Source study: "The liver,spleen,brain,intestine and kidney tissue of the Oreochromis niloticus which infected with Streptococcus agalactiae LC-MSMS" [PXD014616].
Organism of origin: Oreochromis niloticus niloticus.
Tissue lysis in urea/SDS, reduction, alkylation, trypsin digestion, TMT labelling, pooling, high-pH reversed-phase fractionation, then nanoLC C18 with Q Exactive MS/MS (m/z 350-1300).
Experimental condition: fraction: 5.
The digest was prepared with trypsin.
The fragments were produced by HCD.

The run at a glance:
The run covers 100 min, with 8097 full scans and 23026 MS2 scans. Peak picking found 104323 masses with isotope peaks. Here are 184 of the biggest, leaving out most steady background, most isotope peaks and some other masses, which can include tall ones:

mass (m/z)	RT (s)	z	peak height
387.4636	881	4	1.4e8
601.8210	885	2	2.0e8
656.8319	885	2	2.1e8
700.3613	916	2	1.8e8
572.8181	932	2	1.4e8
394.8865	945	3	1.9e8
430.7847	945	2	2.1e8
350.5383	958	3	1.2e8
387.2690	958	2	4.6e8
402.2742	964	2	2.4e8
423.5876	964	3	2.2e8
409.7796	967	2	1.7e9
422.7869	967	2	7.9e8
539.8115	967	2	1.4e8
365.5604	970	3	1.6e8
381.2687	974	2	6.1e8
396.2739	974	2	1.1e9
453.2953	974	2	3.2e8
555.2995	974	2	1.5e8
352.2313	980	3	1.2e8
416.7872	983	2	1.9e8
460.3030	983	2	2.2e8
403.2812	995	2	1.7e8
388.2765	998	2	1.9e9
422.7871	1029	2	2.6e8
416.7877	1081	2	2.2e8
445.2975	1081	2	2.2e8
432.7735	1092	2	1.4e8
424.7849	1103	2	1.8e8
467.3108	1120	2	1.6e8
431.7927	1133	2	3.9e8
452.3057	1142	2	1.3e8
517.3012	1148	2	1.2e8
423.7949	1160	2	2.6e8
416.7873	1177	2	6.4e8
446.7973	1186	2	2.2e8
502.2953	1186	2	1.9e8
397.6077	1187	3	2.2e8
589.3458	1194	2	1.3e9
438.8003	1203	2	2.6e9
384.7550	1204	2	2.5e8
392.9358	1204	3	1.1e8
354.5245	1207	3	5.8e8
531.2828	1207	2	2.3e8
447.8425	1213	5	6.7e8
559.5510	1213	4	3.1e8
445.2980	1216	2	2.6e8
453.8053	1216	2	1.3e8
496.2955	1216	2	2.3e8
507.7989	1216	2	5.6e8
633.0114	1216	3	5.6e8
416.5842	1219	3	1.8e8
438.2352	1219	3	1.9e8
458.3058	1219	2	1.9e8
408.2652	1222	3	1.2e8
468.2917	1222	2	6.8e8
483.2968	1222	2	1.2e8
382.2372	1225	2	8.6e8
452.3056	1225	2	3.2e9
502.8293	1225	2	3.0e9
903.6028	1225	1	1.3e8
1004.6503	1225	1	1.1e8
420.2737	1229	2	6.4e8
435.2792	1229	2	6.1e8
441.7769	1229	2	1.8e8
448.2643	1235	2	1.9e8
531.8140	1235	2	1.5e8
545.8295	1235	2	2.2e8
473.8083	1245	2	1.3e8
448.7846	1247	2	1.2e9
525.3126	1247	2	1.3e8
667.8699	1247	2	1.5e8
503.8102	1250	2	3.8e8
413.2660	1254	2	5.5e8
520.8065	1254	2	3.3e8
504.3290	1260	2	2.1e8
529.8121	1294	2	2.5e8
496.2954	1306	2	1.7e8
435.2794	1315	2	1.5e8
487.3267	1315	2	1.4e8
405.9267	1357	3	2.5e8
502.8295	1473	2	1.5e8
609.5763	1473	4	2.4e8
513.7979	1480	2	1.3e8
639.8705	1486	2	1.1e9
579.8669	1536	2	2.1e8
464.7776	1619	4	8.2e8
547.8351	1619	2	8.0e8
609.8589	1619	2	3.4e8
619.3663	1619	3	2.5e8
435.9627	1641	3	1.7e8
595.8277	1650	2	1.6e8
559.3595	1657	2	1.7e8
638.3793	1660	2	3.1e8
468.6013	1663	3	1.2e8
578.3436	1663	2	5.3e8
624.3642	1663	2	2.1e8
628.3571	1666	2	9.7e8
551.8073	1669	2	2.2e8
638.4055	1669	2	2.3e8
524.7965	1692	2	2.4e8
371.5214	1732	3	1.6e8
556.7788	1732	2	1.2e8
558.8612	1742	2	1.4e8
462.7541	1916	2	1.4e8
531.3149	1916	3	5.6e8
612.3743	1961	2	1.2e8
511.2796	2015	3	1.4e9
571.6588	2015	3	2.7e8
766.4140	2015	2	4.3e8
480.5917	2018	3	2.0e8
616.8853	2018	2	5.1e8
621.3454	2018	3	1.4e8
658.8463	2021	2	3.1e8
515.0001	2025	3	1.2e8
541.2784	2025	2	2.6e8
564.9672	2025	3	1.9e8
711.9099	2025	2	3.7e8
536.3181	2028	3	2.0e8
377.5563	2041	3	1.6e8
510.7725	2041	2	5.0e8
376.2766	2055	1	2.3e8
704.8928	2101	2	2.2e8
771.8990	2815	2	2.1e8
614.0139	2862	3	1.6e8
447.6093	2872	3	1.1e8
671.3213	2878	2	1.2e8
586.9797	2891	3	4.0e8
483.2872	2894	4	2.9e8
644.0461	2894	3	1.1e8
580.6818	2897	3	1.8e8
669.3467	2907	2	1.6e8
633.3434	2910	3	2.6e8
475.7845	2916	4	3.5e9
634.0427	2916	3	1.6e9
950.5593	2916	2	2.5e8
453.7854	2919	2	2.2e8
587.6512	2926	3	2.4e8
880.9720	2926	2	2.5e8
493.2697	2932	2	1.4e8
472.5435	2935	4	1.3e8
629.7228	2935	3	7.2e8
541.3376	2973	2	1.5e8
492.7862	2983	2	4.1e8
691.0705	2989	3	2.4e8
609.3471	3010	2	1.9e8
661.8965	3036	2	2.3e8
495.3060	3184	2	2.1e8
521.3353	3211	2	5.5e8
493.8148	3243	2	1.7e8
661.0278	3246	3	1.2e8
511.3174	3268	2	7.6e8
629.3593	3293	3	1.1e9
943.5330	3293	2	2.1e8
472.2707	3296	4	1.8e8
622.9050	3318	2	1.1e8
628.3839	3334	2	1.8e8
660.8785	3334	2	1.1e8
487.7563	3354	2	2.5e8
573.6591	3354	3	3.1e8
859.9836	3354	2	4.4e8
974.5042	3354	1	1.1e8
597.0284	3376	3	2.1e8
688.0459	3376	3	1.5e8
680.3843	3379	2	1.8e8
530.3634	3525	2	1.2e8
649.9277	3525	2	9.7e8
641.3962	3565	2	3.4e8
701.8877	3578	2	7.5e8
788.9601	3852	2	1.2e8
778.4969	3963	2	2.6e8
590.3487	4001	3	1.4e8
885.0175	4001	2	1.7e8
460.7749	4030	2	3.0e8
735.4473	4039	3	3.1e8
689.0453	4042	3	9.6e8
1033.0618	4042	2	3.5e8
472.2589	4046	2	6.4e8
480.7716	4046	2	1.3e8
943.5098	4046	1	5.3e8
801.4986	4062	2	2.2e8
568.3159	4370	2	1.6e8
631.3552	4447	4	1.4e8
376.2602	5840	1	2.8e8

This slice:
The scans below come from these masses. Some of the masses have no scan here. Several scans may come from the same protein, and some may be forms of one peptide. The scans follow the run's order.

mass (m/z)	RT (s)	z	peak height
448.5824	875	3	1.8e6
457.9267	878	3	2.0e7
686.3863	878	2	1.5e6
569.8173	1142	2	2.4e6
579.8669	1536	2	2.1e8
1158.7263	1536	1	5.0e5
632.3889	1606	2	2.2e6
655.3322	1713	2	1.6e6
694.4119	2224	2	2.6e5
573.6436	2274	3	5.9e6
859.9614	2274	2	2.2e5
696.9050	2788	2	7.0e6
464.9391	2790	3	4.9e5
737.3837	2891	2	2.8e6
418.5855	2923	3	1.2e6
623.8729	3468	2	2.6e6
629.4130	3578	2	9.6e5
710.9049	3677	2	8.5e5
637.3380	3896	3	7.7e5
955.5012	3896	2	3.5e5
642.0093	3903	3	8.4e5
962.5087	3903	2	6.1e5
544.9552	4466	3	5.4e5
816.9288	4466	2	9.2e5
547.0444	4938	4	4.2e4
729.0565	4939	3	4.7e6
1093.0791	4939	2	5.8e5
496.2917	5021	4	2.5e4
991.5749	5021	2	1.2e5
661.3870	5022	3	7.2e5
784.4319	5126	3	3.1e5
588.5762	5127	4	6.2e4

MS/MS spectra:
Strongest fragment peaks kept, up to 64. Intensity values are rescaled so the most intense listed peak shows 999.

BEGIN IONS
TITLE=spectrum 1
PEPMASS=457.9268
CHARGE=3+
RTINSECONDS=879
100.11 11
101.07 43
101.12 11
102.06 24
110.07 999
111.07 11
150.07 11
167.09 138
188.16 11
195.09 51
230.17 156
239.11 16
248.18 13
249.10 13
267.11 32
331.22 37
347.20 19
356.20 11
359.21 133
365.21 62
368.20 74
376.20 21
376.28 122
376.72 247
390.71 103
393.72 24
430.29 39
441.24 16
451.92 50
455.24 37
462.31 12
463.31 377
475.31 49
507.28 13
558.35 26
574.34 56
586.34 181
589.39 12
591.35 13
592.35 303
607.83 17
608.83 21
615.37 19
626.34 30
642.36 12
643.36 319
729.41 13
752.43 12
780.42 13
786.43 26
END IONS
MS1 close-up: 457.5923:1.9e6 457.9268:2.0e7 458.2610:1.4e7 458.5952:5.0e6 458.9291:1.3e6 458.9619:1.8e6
Matched peaks:
376.28  y1 +K(tmt)
463.31  y2 +S
592.35  y3 +E
729.41  y4 +H
365.21  y4^2
786.43  y5 +G
393.72  y5^2
507.28  y7^2 +VQ
359.21  b1 +(tmt)-E
586.34  b3 +VQ
643.36  b4 +G
780.42  b5 +H
390.71  b5^2
455.24  b6^2 +E
574.34  y3-18
356.20  y4-18^2
626.34  b4-17
331.22  a1
430.29  a2
558.35  a3
615.37  a4
752.43  a5
451.92  precursor-18^3
167.09  internal GH-28
195.09  internal GH
239.11  internal HE-28
249.10  internal HE-18
267.11  internal HE
101.07  immonium Q
102.06  immonium E
110.07  immonium H
230.17  cleaved tag
Likeliest peptide: (tmt)-EVQGHESK(tmt) (0.99)
Protein: Gelsolin (GSN, A0A669AZF5)

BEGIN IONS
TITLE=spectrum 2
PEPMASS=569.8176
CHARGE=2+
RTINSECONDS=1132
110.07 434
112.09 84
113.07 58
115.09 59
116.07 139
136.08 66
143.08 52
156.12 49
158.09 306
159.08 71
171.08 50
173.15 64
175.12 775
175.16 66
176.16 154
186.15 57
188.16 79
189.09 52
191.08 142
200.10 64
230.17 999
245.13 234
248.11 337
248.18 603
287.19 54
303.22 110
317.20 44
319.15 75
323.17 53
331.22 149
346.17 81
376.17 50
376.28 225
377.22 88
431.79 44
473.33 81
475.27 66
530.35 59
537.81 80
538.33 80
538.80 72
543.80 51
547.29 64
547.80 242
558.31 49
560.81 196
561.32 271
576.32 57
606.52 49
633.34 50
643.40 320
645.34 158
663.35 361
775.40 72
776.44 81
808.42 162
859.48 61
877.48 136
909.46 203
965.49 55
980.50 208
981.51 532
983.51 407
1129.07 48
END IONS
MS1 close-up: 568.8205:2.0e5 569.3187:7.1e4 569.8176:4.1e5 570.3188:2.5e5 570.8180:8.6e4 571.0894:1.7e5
Matched peaks:
175.12  y1 +R
808.42  y8
331.22  b1 +(tmt)-T
475.27  b3 +GS
576.32  b4 +T
663.35  b5 +S
776.44  b6 +L
877.48  b7 +T
158.09  y1-17
245.13  y2-17
346.17  y3-17
558.31  b4-18
645.34  b5-18
859.48  b7-18
303.22  a1
560.81  precursor-18^2
112.09  immonium R-17
230.17  cleaved tag
561.32  precursor-18^2 M+1
Likeliest peptide: (tmt)-TGSTSLTSR (0.99)
Protein: Protein phosphatase 1 regulatory subunit (PPP1R12A, I3ITR8)

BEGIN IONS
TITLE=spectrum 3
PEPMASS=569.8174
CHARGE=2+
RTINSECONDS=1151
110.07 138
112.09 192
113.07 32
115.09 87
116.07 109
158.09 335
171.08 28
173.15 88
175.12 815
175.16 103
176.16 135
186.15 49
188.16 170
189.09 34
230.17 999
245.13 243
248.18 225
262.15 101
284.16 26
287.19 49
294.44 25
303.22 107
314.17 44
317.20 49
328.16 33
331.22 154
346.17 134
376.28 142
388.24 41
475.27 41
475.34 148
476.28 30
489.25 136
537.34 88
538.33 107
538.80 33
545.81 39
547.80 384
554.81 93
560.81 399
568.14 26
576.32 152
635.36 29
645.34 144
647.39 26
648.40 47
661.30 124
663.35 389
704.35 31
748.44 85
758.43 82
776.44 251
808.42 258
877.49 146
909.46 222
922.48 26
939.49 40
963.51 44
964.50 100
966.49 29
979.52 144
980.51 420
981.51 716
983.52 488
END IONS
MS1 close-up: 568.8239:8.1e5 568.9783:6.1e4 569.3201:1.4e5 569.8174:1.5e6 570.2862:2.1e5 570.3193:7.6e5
Same precursor as scan 2 and at about the same time. The peaks in common include scan 2's b1, b3, b4, b5, b6, b7, y1 and y8.
Matched peaks:
175.12  y1 +R
262.15  y2 +S
476.28  y4 +LT
808.42  y8
331.22  b1 +(tmt)-T
388.24  b2 +G
475.27  b3 +S
576.32  b4 +T
663.35  b5 +S
776.44  b6 +L
877.49  b7 +T
158.09  y1-17
245.13  y2-17
346.17  y3-17
645.34  b5-18
758.43  b6-18
303.22  a1
635.36  a5
748.44  a6
560.81  precursor-18^2
112.09  immonium R-17
230.17  cleaved tag
Likeliest peptide: (tmt)-TGSTSLTSR (0.99)
Protein: Protein phosphatase 1 regulatory subunit (PPP1R12A, I3ITR8)

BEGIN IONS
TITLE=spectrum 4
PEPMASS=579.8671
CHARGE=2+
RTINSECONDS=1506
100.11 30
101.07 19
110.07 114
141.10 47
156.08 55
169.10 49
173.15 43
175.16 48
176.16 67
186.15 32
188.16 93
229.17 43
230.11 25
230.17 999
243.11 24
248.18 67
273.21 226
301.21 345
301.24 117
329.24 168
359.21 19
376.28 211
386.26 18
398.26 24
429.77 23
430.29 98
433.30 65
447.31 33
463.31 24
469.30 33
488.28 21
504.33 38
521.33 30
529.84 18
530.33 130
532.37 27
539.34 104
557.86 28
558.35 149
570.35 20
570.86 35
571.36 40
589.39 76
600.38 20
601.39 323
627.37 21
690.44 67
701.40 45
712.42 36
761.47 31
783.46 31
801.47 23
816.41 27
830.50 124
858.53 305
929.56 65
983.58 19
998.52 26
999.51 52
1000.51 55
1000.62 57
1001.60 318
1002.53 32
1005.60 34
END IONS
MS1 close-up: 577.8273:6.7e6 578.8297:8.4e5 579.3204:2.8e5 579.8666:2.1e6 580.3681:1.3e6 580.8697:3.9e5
Matched peaks:
376.28  y1 +K(tmt)
433.30  y2 +G
504.33  y3 +A
601.39  y4 +P
830.50  y6 +TQ
329.24  b1 +(tmt)-V
430.29  b2 +T
558.35  b3 +Q
783.46  b6 +PAG
712.42  y5-17
301.24  a1
570.86  precursor-18^2
571.36  precursor-17^2
101.07  immonium Q
230.17  cleaved tag
Likeliest peptide: (tmt)-VTQPAGK(tmt) (0.85)
Protein: Protein phosphatase 1 regulatory subunit (PPP1R12A, I3ITR8)

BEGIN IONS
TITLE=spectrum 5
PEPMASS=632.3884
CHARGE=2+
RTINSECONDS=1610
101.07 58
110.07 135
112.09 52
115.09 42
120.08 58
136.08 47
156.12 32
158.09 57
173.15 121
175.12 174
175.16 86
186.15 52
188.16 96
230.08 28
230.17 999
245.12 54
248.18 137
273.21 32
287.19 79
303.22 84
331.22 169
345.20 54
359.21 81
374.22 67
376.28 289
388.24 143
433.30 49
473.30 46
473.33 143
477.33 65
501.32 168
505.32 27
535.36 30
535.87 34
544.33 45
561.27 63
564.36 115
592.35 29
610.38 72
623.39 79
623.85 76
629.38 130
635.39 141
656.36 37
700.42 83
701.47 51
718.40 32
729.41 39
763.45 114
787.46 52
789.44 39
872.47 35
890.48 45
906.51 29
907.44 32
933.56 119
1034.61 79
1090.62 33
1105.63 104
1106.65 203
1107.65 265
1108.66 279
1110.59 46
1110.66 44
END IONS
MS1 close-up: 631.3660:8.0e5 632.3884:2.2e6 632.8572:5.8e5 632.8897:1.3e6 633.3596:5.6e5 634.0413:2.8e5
Matched peaks:
376.28  y1 +K(tmt)
477.33  y2 +T
564.36  y3 +S
635.39  y4 +A
763.45  y5 +Q
933.56  y7 +GI
331.22  b1 +(tmt)-T
388.24  b2 +G
501.32  b3 +I
629.38  b4 +Q
700.42  b5 +A
787.46  b6 +S
303.22  a1
473.33  a3
623.39  precursor-18^2
101.07  immonium Q
230.17  cleaved tag
Likeliest peptide: (tmt)-TGIQASTK(tmt) (0.99)
Protein: U4/U6 small nuclear ribonucleoprotein Prp3 (PRPF3, A0A669BQI2)

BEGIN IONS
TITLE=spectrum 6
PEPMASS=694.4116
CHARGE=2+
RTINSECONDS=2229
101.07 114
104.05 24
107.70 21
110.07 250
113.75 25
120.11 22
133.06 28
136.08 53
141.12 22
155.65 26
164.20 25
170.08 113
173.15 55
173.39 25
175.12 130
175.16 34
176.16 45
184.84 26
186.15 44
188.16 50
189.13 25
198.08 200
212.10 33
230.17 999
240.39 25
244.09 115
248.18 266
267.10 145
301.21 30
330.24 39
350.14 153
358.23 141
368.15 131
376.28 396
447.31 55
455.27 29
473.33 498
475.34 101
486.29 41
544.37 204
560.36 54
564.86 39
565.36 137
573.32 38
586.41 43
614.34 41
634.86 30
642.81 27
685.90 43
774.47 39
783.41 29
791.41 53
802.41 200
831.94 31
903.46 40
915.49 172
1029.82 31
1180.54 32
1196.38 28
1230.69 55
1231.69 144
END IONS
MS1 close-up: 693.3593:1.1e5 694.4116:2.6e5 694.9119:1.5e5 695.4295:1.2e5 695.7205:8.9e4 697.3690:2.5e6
Matched peaks:
376.28  y1 +K(tmt)
473.33  y2 +P
586.41  y3 +L
774.47  y5 +GM
358.23  b1 +(tmt)-Q
486.29  b2 +Q
614.34  b3 +Q
802.41  b5 +GM
915.49  b6 +L
330.24  a1
685.90  precursor-17^2
101.07  immonium Q
104.05  immonium M
230.17  cleaved tag
Likeliest peptide: (tmt)-QQQGMLPK(tmt) (0.80)
Protein: YLP motif-containing protein 1 (YLPM1, A0A669D770), if the peptide is right

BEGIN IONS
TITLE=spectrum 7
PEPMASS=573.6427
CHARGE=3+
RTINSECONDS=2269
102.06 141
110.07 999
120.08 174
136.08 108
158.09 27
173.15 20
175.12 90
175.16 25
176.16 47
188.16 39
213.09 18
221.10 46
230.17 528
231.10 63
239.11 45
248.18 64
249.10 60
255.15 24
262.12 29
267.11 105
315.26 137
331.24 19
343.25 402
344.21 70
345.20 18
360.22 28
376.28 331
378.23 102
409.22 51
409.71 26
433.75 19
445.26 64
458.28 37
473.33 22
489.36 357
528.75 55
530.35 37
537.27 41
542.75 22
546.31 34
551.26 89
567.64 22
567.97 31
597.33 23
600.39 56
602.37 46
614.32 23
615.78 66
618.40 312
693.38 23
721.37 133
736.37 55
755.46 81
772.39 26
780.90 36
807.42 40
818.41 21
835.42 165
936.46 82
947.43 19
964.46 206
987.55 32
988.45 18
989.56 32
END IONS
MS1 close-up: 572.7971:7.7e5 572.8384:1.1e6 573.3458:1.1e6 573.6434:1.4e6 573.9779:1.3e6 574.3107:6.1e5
Matched peaks:
376.28  y1 +K(tmt)
489.36  y2 +L
618.40  y3 +E
755.46  y4 +H
378.23  y4^2
344.21  b1 +(tmt)-N
445.26  b2 +T
721.37  b4 +EF
835.42  b5 +N
964.46  b6 +E
551.26  b7^2 +H
615.78  b8^2 +E
600.39  y3-18
433.75  y5-18^2
947.43  b6-17
542.75  b7-17^2
546.31  a3
693.38  a4
807.42  a5
936.46  a6
567.64  precursor-18^3
567.97  precursor-17^3
213.09  internal TE-18
231.10  internal TE
239.11  internal EH-28
249.10  internal EH-18
262.12  internal FN
267.11  internal EH
102.06  immonium E
110.07  immonium H
120.08  immonium F
230.17  cleaved tag
Likeliest peptide: (tmt)-NTEFNEHELK(tmt) (0.99)
Protein: Visinin-like protein 1 (vsnl1b, I3IW14)

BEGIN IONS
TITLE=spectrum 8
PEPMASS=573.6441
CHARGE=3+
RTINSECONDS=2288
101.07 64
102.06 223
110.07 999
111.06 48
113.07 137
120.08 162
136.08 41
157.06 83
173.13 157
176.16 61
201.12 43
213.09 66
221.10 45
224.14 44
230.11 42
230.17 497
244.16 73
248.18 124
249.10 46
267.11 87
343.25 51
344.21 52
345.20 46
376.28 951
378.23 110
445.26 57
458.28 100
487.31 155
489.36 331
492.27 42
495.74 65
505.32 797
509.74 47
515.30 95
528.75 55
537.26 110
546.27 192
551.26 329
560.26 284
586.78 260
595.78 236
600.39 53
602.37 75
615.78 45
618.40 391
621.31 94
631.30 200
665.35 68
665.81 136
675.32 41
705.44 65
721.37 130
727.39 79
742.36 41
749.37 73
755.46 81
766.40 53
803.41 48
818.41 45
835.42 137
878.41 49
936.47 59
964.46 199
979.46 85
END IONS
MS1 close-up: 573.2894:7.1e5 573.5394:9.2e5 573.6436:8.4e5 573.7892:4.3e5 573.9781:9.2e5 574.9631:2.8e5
The same precursor as scan 7 and at about the same time. Shared peaks include scan 7's b6, b7^2, b8^2, y1, y2, y3, y4 and y4^2.
Matched peaks:
376.28  y1 +K(tmt)
489.36  y2 +L
618.40  y3 +E
755.46  y4 +H
378.23  y4^2
344.21  b1 +(tmt)-N
445.26  b2 +T
721.37  b4 +EF
835.42  b5 +N
964.46  b6 +E
551.26  b7^2 +H
615.78  b8^2 +E
600.39  y3-18
936.47  a6
249.10  internal EH-18
267.11  internal EH
102.06  immonium E
110.07  immonium H
120.08  immonium F
230.17  cleaved tag
Likeliest peptide: (tmt)-NTEFNEHELK(tmt) (0.99)
Protein: Visinin-like protein 1 (vsnl1b, I3IW14)

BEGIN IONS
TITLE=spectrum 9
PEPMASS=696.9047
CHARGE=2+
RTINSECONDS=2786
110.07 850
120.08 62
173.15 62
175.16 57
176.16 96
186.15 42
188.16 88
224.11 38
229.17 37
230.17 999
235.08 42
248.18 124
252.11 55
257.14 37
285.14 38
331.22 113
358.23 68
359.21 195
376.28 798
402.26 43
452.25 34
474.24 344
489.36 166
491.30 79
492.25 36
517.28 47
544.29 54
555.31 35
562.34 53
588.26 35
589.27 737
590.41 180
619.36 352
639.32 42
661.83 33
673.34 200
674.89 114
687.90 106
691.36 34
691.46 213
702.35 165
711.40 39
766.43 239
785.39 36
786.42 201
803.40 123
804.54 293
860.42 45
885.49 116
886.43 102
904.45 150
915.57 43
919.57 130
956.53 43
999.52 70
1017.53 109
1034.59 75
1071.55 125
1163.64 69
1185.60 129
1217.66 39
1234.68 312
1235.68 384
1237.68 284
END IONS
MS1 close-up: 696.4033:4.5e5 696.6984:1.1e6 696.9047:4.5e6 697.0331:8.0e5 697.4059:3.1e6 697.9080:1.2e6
Matched peaks:
376.28  y1 +K(tmt)
489.36  y2 +I
590.41  y3 +T
691.46  y4 +T
804.54  y5 +I
919.57  y6 +D
1034.59  y7 +D
359.21  b1 +(tmt)-E
474.24  b2 +D
589.27  b3 +D
702.35  b4 +I
803.40  b5 +T
904.45  b6 +T
1017.53  b7 +I
785.39  b5-18
999.52  b7-18
331.22  a1
687.90  precursor-18^2
230.17  cleaved tag
Likeliest peptide: (tmt)-EDDITTIK(tmt) (0.99)
Protein: Enoyl-CoA delta isomerase 2 (eci2, I3KL81)
Probable second peptide in the scan: (tmt)-QGEELVADNHFGADK(tmt) [z=3] - y2 491.30, b3 544.29, y3 562.34, y4 619.36, b4 673.34, y5 766.43, b5 786.42, b6 885.49, b7 956.53, b8 1071.55, b9 1185.60

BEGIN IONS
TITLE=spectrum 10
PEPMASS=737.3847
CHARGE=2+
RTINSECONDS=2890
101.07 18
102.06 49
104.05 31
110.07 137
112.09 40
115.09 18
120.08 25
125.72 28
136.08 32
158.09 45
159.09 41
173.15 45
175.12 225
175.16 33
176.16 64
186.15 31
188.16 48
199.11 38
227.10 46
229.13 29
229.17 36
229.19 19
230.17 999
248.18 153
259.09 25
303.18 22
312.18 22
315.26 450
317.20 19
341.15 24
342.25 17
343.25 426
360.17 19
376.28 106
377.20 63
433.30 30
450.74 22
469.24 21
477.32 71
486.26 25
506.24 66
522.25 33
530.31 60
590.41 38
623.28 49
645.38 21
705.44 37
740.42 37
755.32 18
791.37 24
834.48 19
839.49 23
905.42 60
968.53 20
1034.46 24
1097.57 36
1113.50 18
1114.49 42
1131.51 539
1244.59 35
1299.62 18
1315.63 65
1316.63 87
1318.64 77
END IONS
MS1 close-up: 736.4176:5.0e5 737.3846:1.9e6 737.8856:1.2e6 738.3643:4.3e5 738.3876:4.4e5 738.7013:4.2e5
Matched peaks:
175.12  y1 +R
377.20  y3 +MA
506.24  y4 +E
791.37  y7 +GVE
905.42  y8 +N
1034.46  y9 +E
1131.51  y10 +P
343.25  b1 +(tmt)-I
740.42  b5
839.49  b6 +V
968.53  b7 +E
1097.57  b8 +E
158.09  y1-17
229.13  y2-17
360.17  y3-17
1113.50  y10-18
1114.49  y10-17
315.26  a1
199.11  internal PE-28
227.10  internal PE
259.09  internal EE
341.15  internal PEN
102.06  immonium E
104.05  immonium M
112.09  immonium R-17
230.17  cleaved tag
Likeliest peptide: (tmt)-IPENGVEEMAR (0.99)
Protein: Enoyl-CoA delta isomerase 2 (eci2, I3KL81)

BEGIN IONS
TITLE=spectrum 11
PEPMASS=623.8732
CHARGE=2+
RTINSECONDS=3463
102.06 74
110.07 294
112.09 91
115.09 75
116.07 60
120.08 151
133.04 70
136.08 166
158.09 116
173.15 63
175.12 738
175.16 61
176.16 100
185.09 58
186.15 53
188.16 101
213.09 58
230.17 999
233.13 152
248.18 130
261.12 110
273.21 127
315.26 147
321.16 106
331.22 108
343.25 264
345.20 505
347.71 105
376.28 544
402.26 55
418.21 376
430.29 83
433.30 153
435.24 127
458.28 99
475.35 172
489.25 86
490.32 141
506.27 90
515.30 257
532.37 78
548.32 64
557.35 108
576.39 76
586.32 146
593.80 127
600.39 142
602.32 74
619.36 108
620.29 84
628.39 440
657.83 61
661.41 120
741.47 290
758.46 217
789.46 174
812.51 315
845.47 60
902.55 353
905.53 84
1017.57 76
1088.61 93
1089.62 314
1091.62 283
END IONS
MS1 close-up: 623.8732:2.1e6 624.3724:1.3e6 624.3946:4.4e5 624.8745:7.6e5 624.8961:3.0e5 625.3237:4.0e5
Matched peaks:
175.12  y1 +R
435.24  y3 +PY
506.27  y4 +A
619.36  y5 +I
789.46  y7 +GI
902.55  y8 +I
345.20  b1 +(tmt)-D
458.28  b2 +I
515.30  b3 +G
628.39  b4 +I
741.47  b5 +I
812.51  b6 +A
158.09  y1-17
321.16  y2-17
418.21  y3-17
489.25  y4-17
430.29  a2
600.39  a4
112.09  immonium R-17
136.08  immonium Y
230.17  cleaved tag
Likeliest peptide: (tmt)-DIGIIAPYR (0.99)
Protein: RNA helicase (MOV10, I3K2W3)

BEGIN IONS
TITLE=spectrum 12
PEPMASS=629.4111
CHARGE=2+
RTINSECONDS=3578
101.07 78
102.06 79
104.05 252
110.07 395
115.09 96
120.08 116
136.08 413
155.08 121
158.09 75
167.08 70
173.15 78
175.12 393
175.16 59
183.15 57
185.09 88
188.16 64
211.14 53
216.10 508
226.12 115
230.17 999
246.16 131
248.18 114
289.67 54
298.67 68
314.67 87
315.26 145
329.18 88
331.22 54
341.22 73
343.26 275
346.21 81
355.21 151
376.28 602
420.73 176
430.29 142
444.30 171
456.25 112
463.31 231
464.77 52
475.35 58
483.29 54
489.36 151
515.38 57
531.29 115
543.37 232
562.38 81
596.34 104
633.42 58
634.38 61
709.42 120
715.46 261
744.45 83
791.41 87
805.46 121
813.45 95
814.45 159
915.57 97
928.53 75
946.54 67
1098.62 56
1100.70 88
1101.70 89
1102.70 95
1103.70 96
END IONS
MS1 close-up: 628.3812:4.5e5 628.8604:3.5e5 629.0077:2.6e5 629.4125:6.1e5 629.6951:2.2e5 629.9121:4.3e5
Matched peaks:
376.28  y1 +K(tmt)
489.36  y2 +L
715.46  y4 +PE
915.57  y6 +TV
343.26  b1 +(tmt)-L
444.30  b2 +T
543.37  b3 +V
315.26  a1
515.38  a3
102.06  immonium E
230.17  cleaved tag
Likeliest peptide: (tmt)-LTVPELK(tmt) (0.70)
Protein: Protein-S-isoprenylcysteine O-methyltransferase (ICMT, I3KNH5), if the peptide is right

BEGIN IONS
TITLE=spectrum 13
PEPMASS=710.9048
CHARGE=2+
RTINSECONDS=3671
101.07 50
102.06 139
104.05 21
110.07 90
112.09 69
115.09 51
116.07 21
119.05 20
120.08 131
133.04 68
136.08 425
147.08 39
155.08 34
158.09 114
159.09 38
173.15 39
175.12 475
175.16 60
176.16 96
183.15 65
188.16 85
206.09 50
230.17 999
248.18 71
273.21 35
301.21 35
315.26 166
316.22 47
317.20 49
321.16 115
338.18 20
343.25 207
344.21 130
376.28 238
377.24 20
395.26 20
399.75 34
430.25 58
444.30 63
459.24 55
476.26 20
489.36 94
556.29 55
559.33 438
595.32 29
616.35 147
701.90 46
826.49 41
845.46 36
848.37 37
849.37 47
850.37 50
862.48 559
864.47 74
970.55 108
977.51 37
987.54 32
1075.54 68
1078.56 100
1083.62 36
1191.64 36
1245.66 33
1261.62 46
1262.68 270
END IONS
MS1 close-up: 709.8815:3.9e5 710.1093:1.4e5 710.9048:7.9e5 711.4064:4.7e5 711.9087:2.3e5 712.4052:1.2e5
Matched peaks:
175.12  y1 +R
338.18  y2 +Y
595.32  y5 +SGL
862.48  y8 +GPI
977.51  y9 +D
1078.56  y10 +T
343.25  b1 +(tmt)-L
444.30  b2 +T
559.33  b3 +D
616.35  b4 +G
826.49  b6 +PI
970.55  b8 +SG
1083.62  b9 +L
158.09  y1-17
321.16  y2-17
845.46  y8-17
315.26  a1
701.90  precursor-18^2
155.08  internal GP
112.09  immonium R-17
136.08  immonium Y
230.17  cleaved tag
Likeliest peptide: (tmt)-LTDGPISGLYR (0.99)
Protein: Carbonic anhydrase (LOC100698193, I3JGP6)

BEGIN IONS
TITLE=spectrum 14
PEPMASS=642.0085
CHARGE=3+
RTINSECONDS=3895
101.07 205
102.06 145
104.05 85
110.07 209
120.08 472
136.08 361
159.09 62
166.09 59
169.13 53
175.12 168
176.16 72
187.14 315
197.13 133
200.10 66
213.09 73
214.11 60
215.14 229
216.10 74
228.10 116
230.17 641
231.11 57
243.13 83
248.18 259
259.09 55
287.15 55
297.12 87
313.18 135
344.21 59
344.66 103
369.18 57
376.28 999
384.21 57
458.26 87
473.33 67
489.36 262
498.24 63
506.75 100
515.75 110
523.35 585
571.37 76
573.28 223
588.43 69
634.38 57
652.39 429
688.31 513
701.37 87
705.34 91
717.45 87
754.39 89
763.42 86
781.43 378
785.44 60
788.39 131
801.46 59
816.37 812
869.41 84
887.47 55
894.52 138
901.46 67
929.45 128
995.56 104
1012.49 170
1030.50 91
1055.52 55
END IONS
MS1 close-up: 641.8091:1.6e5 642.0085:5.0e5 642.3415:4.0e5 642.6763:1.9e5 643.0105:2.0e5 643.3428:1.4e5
Matched peaks:
376.28  y1 +K(tmt)
523.35  y2 +F
652.39  y3 +E
781.43  y4 +E
894.52  y5 +L
995.56  y6 +T
344.21  b1 +(tmt)-N
458.26  b2 +N
573.28  b3 +D
688.31  b4 +D
816.37  b5 +Q
929.45  b6 +I
1030.50  b7 +T
634.38  y3-18
763.42  y4-18
1012.49  b7-18
901.46  a6
187.14  internal IT-28
197.13  internal IT-18
215.14  internal IT
243.13  internal LE
259.09  internal EE
101.07  immonium Q
102.06  immonium E
120.08  immonium F
230.17  cleaved tag
Likeliest peptide: (tmt)-NNDDQITLEEFK(tmt) (0.99)
Protein: a variant or close relative of Visinin-like protein 1 (vsnl1b, I3IW14)

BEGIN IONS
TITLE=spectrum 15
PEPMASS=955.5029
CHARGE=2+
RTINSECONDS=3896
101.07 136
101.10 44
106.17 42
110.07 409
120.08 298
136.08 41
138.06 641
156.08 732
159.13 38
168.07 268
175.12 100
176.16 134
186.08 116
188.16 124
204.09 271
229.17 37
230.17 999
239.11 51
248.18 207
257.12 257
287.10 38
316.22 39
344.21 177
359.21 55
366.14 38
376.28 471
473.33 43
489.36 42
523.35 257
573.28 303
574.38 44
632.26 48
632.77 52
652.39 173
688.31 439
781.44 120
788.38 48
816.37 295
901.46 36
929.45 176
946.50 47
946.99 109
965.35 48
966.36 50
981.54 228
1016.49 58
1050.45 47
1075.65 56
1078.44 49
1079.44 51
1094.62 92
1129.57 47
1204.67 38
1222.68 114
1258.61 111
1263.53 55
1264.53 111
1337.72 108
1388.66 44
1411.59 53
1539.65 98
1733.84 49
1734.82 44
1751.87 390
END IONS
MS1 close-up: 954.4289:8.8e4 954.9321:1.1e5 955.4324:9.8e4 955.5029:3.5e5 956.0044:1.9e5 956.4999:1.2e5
Matched peaks:
376.28  y1 +K(tmt)
523.35  y2 +F
652.39  y3 +E
781.44  y4 +E
981.54  y6 +SL
1094.62  y7 +I
1222.68  y8 +Q
1337.72  y9 +D
344.21  b1 +(tmt)-N
573.28  b3 +ND
688.31  b4 +D
816.37  b5 +Q
929.45  b6 +I
1016.49  b7 +S
1129.57  b8 +L
1258.61  b9 +E
1204.67  y8-18
316.22  a1
788.38  a5
901.46  a6
946.50  precursor-18^2
946.99  precursor-17^2
101.07  immonium Q
120.08  immonium F
230.17  cleaved tag
Likeliest peptide: (tmt)-NNDDQISLEEFK(tmt) (0.99)
Protein: Visinin-like protein 1 (vsnl1b, I3IW14)

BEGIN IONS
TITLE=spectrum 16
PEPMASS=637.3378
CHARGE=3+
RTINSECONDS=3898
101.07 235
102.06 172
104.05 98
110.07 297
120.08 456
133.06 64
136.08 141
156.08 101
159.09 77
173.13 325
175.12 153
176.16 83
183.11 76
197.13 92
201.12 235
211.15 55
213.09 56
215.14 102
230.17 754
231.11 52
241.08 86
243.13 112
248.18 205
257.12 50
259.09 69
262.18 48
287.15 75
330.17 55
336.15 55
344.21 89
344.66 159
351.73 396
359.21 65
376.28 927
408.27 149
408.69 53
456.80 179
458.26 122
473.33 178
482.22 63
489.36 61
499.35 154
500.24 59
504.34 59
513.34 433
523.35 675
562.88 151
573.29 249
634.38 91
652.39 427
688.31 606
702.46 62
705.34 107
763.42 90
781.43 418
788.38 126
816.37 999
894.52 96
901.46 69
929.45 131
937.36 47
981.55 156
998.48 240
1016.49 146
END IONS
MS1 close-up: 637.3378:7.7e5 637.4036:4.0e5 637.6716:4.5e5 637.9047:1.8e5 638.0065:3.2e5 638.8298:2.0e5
Same neutral mass as scan 15, at another charge and at about the same time. The peaks in common include scan 15's b5, b6, b7, y1, y2, y3, y4 and y6.
Matched peaks:
376.28  y1 +K(tmt)
523.35  y2 +F
262.18  y2^2
652.39  y3 +E
781.43  y4 +E
894.52  y5 +L
981.55  y6 +S
344.21  b1 +(tmt)-N
458.26  b2 +N
573.29  b3 +D
688.31  b4 +D
816.37  b5 +Q
929.45  b6 +I
1016.49  b7 +S
634.38  y3-18
763.42  y4-18
998.48  b7-18
788.38  a5
901.46  a6
173.13  internal IS-28
183.11  internal IS-18
201.12  internal IS
215.14  internal LE-28
241.08  internal EE-18
243.13  internal LE
259.09  internal EE
330.17  internal SLE
101.07  immonium Q
102.06  immonium E
120.08  immonium F
230.17  cleaved tag
Likeliest peptide: (tmt)-NNDDQISLEEFK(tmt) (0.99)
Protein: Visinin-like protein 1 (vsnl1b, I3IW14)

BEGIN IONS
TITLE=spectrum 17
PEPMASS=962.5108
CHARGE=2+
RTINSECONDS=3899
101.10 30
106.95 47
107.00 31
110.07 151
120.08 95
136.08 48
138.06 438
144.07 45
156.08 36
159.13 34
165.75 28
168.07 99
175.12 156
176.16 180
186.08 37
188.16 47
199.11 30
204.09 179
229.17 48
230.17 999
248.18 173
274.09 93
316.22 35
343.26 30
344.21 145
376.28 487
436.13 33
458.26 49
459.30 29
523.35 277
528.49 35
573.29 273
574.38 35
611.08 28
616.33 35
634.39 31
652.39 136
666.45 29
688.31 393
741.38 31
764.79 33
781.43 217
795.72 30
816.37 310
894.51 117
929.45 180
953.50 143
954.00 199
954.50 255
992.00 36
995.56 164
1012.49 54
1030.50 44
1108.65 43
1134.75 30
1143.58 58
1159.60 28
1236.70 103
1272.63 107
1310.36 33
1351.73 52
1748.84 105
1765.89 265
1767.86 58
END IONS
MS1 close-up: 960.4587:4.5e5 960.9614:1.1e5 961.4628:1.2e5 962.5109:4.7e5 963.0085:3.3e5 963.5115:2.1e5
Same neutral mass as scan 14, at another charge and at about the same time. Shared peaks include that scan's b6, b7, y1, y2, y3, y4, y5 and y6.
Matched peaks:
376.28  y1 +K(tmt)
523.35  y2 +F
652.39  y3 +E
781.43  y4 +E
894.51  y5 +L
995.56  y6 +T
1108.65  y7 +I
1236.70  y8 +Q
1351.73  y9 +D
344.21  b1 +(tmt)-N
458.26  b2 +N
573.29  b3 +D
688.31  b4 +D
816.37  b5 +Q
929.45  b6 +I
1030.50  b7 +T
1143.58  b8 +L
1272.63  b9 +E
1012.49  b7-18
316.22  a1
953.50  precursor-18^2
954.00  precursor-17^2
120.08  immonium F
230.17  cleaved tag
954.50  precursor-17^2 M+1
Likeliest peptide: (tmt)-NNDDQITLEEFK(tmt) (0.99)
Protein: a variant or close relative of Visinin-like protein 1 (vsnl1b, I3IW14)

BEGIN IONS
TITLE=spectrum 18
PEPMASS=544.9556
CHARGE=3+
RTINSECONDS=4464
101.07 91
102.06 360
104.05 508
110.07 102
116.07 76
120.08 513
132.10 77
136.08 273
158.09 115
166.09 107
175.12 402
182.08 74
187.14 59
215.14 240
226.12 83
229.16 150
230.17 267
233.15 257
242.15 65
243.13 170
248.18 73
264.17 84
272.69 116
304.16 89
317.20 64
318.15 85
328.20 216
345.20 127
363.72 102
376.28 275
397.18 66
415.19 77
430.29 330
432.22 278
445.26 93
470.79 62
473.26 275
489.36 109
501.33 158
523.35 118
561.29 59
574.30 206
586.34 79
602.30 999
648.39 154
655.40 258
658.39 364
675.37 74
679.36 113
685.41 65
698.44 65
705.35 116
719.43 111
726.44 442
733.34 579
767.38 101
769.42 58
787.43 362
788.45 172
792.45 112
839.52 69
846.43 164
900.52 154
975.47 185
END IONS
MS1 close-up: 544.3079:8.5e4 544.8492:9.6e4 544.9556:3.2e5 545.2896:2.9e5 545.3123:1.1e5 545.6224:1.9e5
Matched peaks:
175.12  y1 +R
304.16  y2 +E
432.22  y3 +Q
658.39  y5 +LL
787.43  y6 +E
900.52  y7 +L
345.20  b1 +(tmt)-D
473.26  b2 +Q
602.30  b3 +E
733.34  b4 +M
846.43  b5 +L
975.47  b6 +E
158.09  y1-17
415.19  y3-17
769.42  y6-18
317.20  a1
445.26  a2
574.30  a3
705.35  a4
215.14  internal LE-28
242.15  internal LQ
243.13  internal LE
101.07  immonium Q
102.06  immonium E
104.05  immonium M
230.17  cleaved tag
Likeliest peptide: (tmt)-DQEMLELLQER (0.99)
Protein: Rho guanine nucleotide exchange factor (GEF) 2a (ARHGEF2, I3JVV4)

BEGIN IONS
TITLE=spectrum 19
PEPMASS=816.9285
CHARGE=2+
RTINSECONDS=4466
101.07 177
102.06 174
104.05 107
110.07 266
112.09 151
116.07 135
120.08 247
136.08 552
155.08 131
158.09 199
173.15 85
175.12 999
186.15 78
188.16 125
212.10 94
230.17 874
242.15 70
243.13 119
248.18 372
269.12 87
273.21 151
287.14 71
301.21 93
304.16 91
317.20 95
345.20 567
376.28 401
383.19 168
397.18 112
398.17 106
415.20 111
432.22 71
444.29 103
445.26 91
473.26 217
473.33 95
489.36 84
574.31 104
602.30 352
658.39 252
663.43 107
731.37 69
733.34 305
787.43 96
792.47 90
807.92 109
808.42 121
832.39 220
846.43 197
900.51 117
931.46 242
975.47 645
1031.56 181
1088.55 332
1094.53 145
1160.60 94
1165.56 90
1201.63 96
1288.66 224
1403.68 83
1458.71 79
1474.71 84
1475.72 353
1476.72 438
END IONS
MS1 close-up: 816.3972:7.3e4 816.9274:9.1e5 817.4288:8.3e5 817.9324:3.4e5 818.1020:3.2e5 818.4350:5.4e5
The same neutral mass as scan 18, in a different charge state and at about the same time. Shared peaks include scan 18's b5, b6, y1, y2, y3, y5, y6 and y7.
Matched peaks:
175.12  y1 +R
304.16  y2 +E
432.22  y3 +Q
658.39  y5 +LL
787.43  y6 +E
900.51  y7 +L
1031.56  y8 +M
1160.60  y9 +E
1288.66  y10 +Q
345.20  b1 +(tmt)-D
473.26  b2 +Q
602.30  b3 +E
733.34  b4 +M
846.43  b5 +L
975.47  b6 +E
1088.55  b7 +L
1201.63  b8 +L
158.09  y1-17
287.14  y2-17
415.20  y3-17
317.20  a1
445.26  a2
574.31  a3
807.92  precursor-18^2
808.42  precursor-17^2
242.15  internal LQ
243.13  internal LE
101.07  immonium Q
102.06  immonium E
104.05  immonium M
112.09  immonium R-17
230.17  cleaved tag
Likeliest peptide: (tmt)-DQEMLELLQER (0.99)
Protein: Rho guanine nucleotide exchange factor (GEF) 2a (ARHGEF2, I3JVV4)

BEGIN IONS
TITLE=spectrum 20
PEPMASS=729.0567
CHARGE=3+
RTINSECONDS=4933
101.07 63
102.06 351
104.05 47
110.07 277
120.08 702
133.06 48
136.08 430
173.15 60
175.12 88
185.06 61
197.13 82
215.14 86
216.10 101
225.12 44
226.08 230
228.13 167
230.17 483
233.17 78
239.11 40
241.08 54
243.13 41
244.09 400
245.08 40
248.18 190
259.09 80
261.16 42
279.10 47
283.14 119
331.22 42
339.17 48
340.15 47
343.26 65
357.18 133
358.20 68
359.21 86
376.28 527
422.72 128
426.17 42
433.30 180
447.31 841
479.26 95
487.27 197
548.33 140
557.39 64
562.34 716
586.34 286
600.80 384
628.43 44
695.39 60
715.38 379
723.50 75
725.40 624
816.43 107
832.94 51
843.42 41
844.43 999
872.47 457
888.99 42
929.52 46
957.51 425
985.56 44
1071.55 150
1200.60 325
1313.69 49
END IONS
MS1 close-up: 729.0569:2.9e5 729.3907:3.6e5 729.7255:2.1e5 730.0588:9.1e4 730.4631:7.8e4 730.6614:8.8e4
Matched peaks:
376.28  y1 +K(tmt)
447.31  y2 +A
562.34  y3 +D
725.40  y4 +Y
872.47  y5 +F
985.56  y6 +L
359.21  b1 +(tmt)-E
487.27  b2 +Q
586.34  b3 +V
715.38  b4 +E
844.43  b5 +E
957.51  b6 +I
1071.55  b7 +N
1200.60  b8 +E
1313.69  b9 +L
331.22  a1
816.43  a5
929.52  a6
215.14  internal EI-28
216.10  internal NE-28
225.12  internal EI-18
226.08  internal NE-18
228.13  internal QV
233.17  internal LF-28
241.08  internal EE-18
243.13  internal EI
244.09  internal NE
259.09  internal EE
261.16  internal LF
279.10  internal YD
339.17  internal QVE-18
357.18  internal QVE
426.17  internal FYD
101.07  immonium Q
102.06  immonium E
120.08  immonium F
136.08  immonium Y
230.17  cleaved tag
Likeliest peptide: (tmt)-EQVEEINELFYDAK(tmt) (0.99)
Protein: RuvB-like helicase (RUVBL1, I3KS74)

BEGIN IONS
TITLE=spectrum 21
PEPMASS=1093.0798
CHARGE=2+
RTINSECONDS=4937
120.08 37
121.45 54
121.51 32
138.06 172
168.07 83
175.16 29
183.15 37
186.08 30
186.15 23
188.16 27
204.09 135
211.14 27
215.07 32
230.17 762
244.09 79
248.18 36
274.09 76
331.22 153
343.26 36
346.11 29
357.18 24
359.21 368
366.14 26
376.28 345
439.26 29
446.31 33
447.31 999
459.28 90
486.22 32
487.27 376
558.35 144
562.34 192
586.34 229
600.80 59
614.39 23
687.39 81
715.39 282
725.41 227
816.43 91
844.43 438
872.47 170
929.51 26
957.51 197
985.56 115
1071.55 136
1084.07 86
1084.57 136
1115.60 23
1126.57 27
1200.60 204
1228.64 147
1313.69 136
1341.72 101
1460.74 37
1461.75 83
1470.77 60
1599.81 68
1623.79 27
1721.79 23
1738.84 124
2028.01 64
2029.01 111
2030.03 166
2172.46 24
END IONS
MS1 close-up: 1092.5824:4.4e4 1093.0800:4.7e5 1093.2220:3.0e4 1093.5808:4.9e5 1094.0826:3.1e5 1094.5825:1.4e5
The same neutral mass as scan 20, at another charge and at about the same time. The peaks in common include that scan's b8, b9, y1, y2, y3, y4, y5 and y6.
Matched peaks:
376.28  y1 +K(tmt)
447.31  y2 +A
562.34  y3 +D
725.41  y4 +Y
872.47  y5 +F
985.56  y6 +L
1228.64  y8 +NE
1341.72  y9 +I
1470.77  y10 +E
1599.81  y11 +E
359.21  b1 +(tmt)-E
487.27  b2 +Q
586.34  b3 +V
715.39  b4 +E
844.43  b5 +E
957.51  b6 +I
1071.55  b7 +N
1200.60  b8 +E
1313.69  b9 +L
1460.74  b10 +F
1738.84  b12 +YD
331.22  a1
459.28  a2
558.35  a3
687.39  a4
816.43  a5
929.51  a6
1084.07  precursor-18^2
1084.57  precursor-17^2
244.09  internal NE
357.18  internal QVE
486.22  internal QVEE
120.08  immonium F
230.17  cleaved tag
Likeliest peptide: (tmt)-EQVEEINELFYDAK(tmt) (0.99)
Protein: RuvB-like helicase (RUVBL1, I3KS74)

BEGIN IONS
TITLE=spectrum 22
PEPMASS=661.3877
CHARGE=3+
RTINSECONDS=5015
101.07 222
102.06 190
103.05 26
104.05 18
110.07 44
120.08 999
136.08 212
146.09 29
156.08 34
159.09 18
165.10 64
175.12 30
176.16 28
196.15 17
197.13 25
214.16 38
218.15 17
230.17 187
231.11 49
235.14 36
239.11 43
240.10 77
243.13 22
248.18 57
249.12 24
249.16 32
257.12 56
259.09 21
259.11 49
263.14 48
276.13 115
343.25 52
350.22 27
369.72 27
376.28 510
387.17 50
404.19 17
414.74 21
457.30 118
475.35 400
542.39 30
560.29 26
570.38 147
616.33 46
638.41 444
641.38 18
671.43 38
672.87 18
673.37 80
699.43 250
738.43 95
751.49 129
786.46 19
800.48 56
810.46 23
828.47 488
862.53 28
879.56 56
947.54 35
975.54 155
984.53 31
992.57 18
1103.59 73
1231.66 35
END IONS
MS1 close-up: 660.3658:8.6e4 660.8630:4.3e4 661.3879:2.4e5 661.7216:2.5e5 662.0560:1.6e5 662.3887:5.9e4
Matched peaks:
376.28  y1 +K(tmt)
475.35  y2 +V
638.41  y3 +Y
751.49  y4 +L
879.56  y5 +Q
343.25  b1 +(tmt)-L
457.30  b2 +N
570.38  b3 +L
699.43  b4 +E
828.47  b5 +E
975.54  b6 +F
1103.59  b7 +Q
1231.66  b8 +Q
862.53  y5-17
810.46  b5-18
542.39  a3
671.43  a4
800.48  a5
947.54  a6
235.14  internal YV-28
243.13  internal LE
257.12  internal QQ
259.09  internal EE
263.14  internal YV
276.13  internal FQ
404.19  internal FQQ
101.07  immonium Q
102.06  immonium E
120.08  immonium F
136.08  immonium Y
230.17  cleaved tag
Likeliest peptide: (tmt)-LNLEEFQQLYVK(tmt) (0.99)
Protein: Visinin-like protein 1 (vsnl1b, I3IW14)

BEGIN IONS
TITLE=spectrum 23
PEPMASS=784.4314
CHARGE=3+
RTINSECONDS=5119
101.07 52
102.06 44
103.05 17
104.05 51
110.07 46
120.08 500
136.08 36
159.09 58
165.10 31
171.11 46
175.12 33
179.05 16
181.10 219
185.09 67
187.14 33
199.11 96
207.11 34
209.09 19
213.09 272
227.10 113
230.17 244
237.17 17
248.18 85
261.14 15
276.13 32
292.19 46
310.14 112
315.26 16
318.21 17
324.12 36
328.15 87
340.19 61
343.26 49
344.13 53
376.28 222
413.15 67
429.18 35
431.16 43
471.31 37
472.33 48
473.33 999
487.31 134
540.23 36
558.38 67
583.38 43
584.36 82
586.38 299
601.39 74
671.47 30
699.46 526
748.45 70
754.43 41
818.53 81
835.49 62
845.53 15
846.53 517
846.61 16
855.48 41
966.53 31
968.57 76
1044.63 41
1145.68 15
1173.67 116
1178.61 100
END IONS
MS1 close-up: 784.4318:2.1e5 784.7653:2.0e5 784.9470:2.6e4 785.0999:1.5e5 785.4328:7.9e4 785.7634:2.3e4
Matched peaks:
376.28  y1 +K(tmt)
473.33  y2 +P
237.17  y2^2
601.39  y3 +Q
748.45  y4 +F
835.49  y5 +S
966.53  y6 +M
1178.61  y8 +PD
343.26  b1 +(tmt)-L
487.31  b3 +GS
586.38  b4 +V
699.46  b5 +L
846.53  b6 +F
1044.63  b8 +PT
1173.67  b9 +E
583.38  y3-18
584.36  y3-17
315.26  a1
558.38  a4
671.47  a5
818.53  a6
1145.68  a9
171.11  internal PT-28
181.10  internal PT-18
185.09  internal PD-28
199.11  internal PT
209.09  internal EP-18
213.09  internal PD
227.10  internal EP
276.13  internal FQ
310.14  internal PTE-18
328.15  internal PTE
344.13  internal PDM
431.16  internal PDMS
540.23  internal PTEPD
101.07  immonium Q
102.06  immonium E
104.05  immonium M
120.08  immonium F
230.17  cleaved tag
Likeliest peptide: (tmt)-LGSVLFPTEPDMSFQPK(tmt) (0.99)
Protein: RNA helicase (MOV10, I3K2W3)

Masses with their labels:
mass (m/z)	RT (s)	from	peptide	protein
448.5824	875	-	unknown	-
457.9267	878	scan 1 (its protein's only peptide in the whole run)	(tmt)-EVQGHESK(tmt)	GSN (rests on one peptide)
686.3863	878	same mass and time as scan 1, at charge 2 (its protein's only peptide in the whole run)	(tmt)-EVQGHESK(tmt)	GSN (rests on one peptide)
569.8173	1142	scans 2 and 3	(tmt)-TGSTSLTSR	PPP1R12A
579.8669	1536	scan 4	(tmt)-VTQPAGK(tmt)	PPP1R12A
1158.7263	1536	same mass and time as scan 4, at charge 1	(tmt)-VTQPAGK(tmt)	PPP1R12A
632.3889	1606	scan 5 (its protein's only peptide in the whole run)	(tmt)-TGIQASTK(tmt)	PRPF3 (rests on one peptide)
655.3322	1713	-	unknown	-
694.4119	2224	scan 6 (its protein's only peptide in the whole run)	(tmt)-QQQGMLPK(tmt) (uncertain)	YLPM1, if the peptide is right (rests on one peptide)
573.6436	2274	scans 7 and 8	(tmt)-NTEFNEHELK(tmt)	vsnl1b
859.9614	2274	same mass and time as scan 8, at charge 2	(tmt)-NTEFNEHELK(tmt)	vsnl1b
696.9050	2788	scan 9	(tmt)-EDDITTIK(tmt)	eci2
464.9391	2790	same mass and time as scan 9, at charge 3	(tmt)-EDDITTIK(tmt)	eci2
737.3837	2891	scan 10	(tmt)-IPENGVEEMAR	eci2
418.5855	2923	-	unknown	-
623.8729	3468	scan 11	(tmt)-DIGIIAPYR	MOV10
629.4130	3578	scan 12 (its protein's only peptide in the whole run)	(tmt)-LTVPELK(tmt) (uncertain)	ICMT, if the peptide is right (rests on one peptide)
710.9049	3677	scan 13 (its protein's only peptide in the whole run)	(tmt)-LTDGPISGLYR	Carbonic anhydrase (I3JGP6) (rests on one peptide)
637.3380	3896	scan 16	(tmt)-NNDDQISLEEFK(tmt)	vsnl1b
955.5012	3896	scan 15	(tmt)-NNDDQISLEEFK(tmt)	vsnl1b
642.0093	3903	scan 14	(tmt)-NNDDQITLEEFK(tmt)	a variant or close relative of vsnl1b
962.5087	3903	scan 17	(tmt)-NNDDQITLEEFK(tmt)	a variant or close relative of vsnl1b
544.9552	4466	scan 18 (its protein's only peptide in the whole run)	(tmt)-DQEMLELLQER	ARHGEF2 (rests on one peptide)
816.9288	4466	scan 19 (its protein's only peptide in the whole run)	(tmt)-DQEMLELLQER	ARHGEF2 (rests on one peptide)
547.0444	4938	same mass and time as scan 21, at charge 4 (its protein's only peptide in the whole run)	(tmt)-EQVEEINELFYDAK(tmt)	RUVBL1 (rests on one peptide)
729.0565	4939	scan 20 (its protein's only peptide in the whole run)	(tmt)-EQVEEINELFYDAK(tmt)	RUVBL1 (rests on one peptide)
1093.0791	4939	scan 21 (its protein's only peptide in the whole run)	(tmt)-EQVEEINELFYDAK(tmt)	RUVBL1 (rests on one peptide)
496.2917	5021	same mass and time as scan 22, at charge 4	(tmt)-LNLEEFQQLYVK(tmt)	vsnl1b
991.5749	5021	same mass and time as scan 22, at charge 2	(tmt)-LNLEEFQQLYVK(tmt)	vsnl1b
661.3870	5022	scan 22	(tmt)-LNLEEFQQLYVK(tmt)	vsnl1b
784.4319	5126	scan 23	(tmt)-LGSVLFPTEPDMSFQPK(tmt)	MOV10
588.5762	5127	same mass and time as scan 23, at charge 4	(tmt)-LGSVLFPTEPDMSFQPK(tmt)	MOV10

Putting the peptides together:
- Scans 2, 3 and 4: 2 peptides of Protein phosphatase 1 regulatory subunit (PPP1R12A, I3ITR8). These scans cover residues 413-419 and 654-662 of its 1063 residues.
- Scans 7, 8, 14, 15, 16, 17 and 22: 4 peptides of Visinin-like protein 1 (vsnl1b, I3IW14) or of its close relatives.
- Scans 9 and 10: 2 peptides of Enoyl-CoA delta isomerase 2 (eci2, I3KL81). These scans cover residues 150-157 and 211-221 of its 397 residues.
- Scans 11 and 23: 2 peptides of RNA helicase (MOV10, I3K2W3). These scans cover residues 485-501 and 837-845 of its 1002 residues.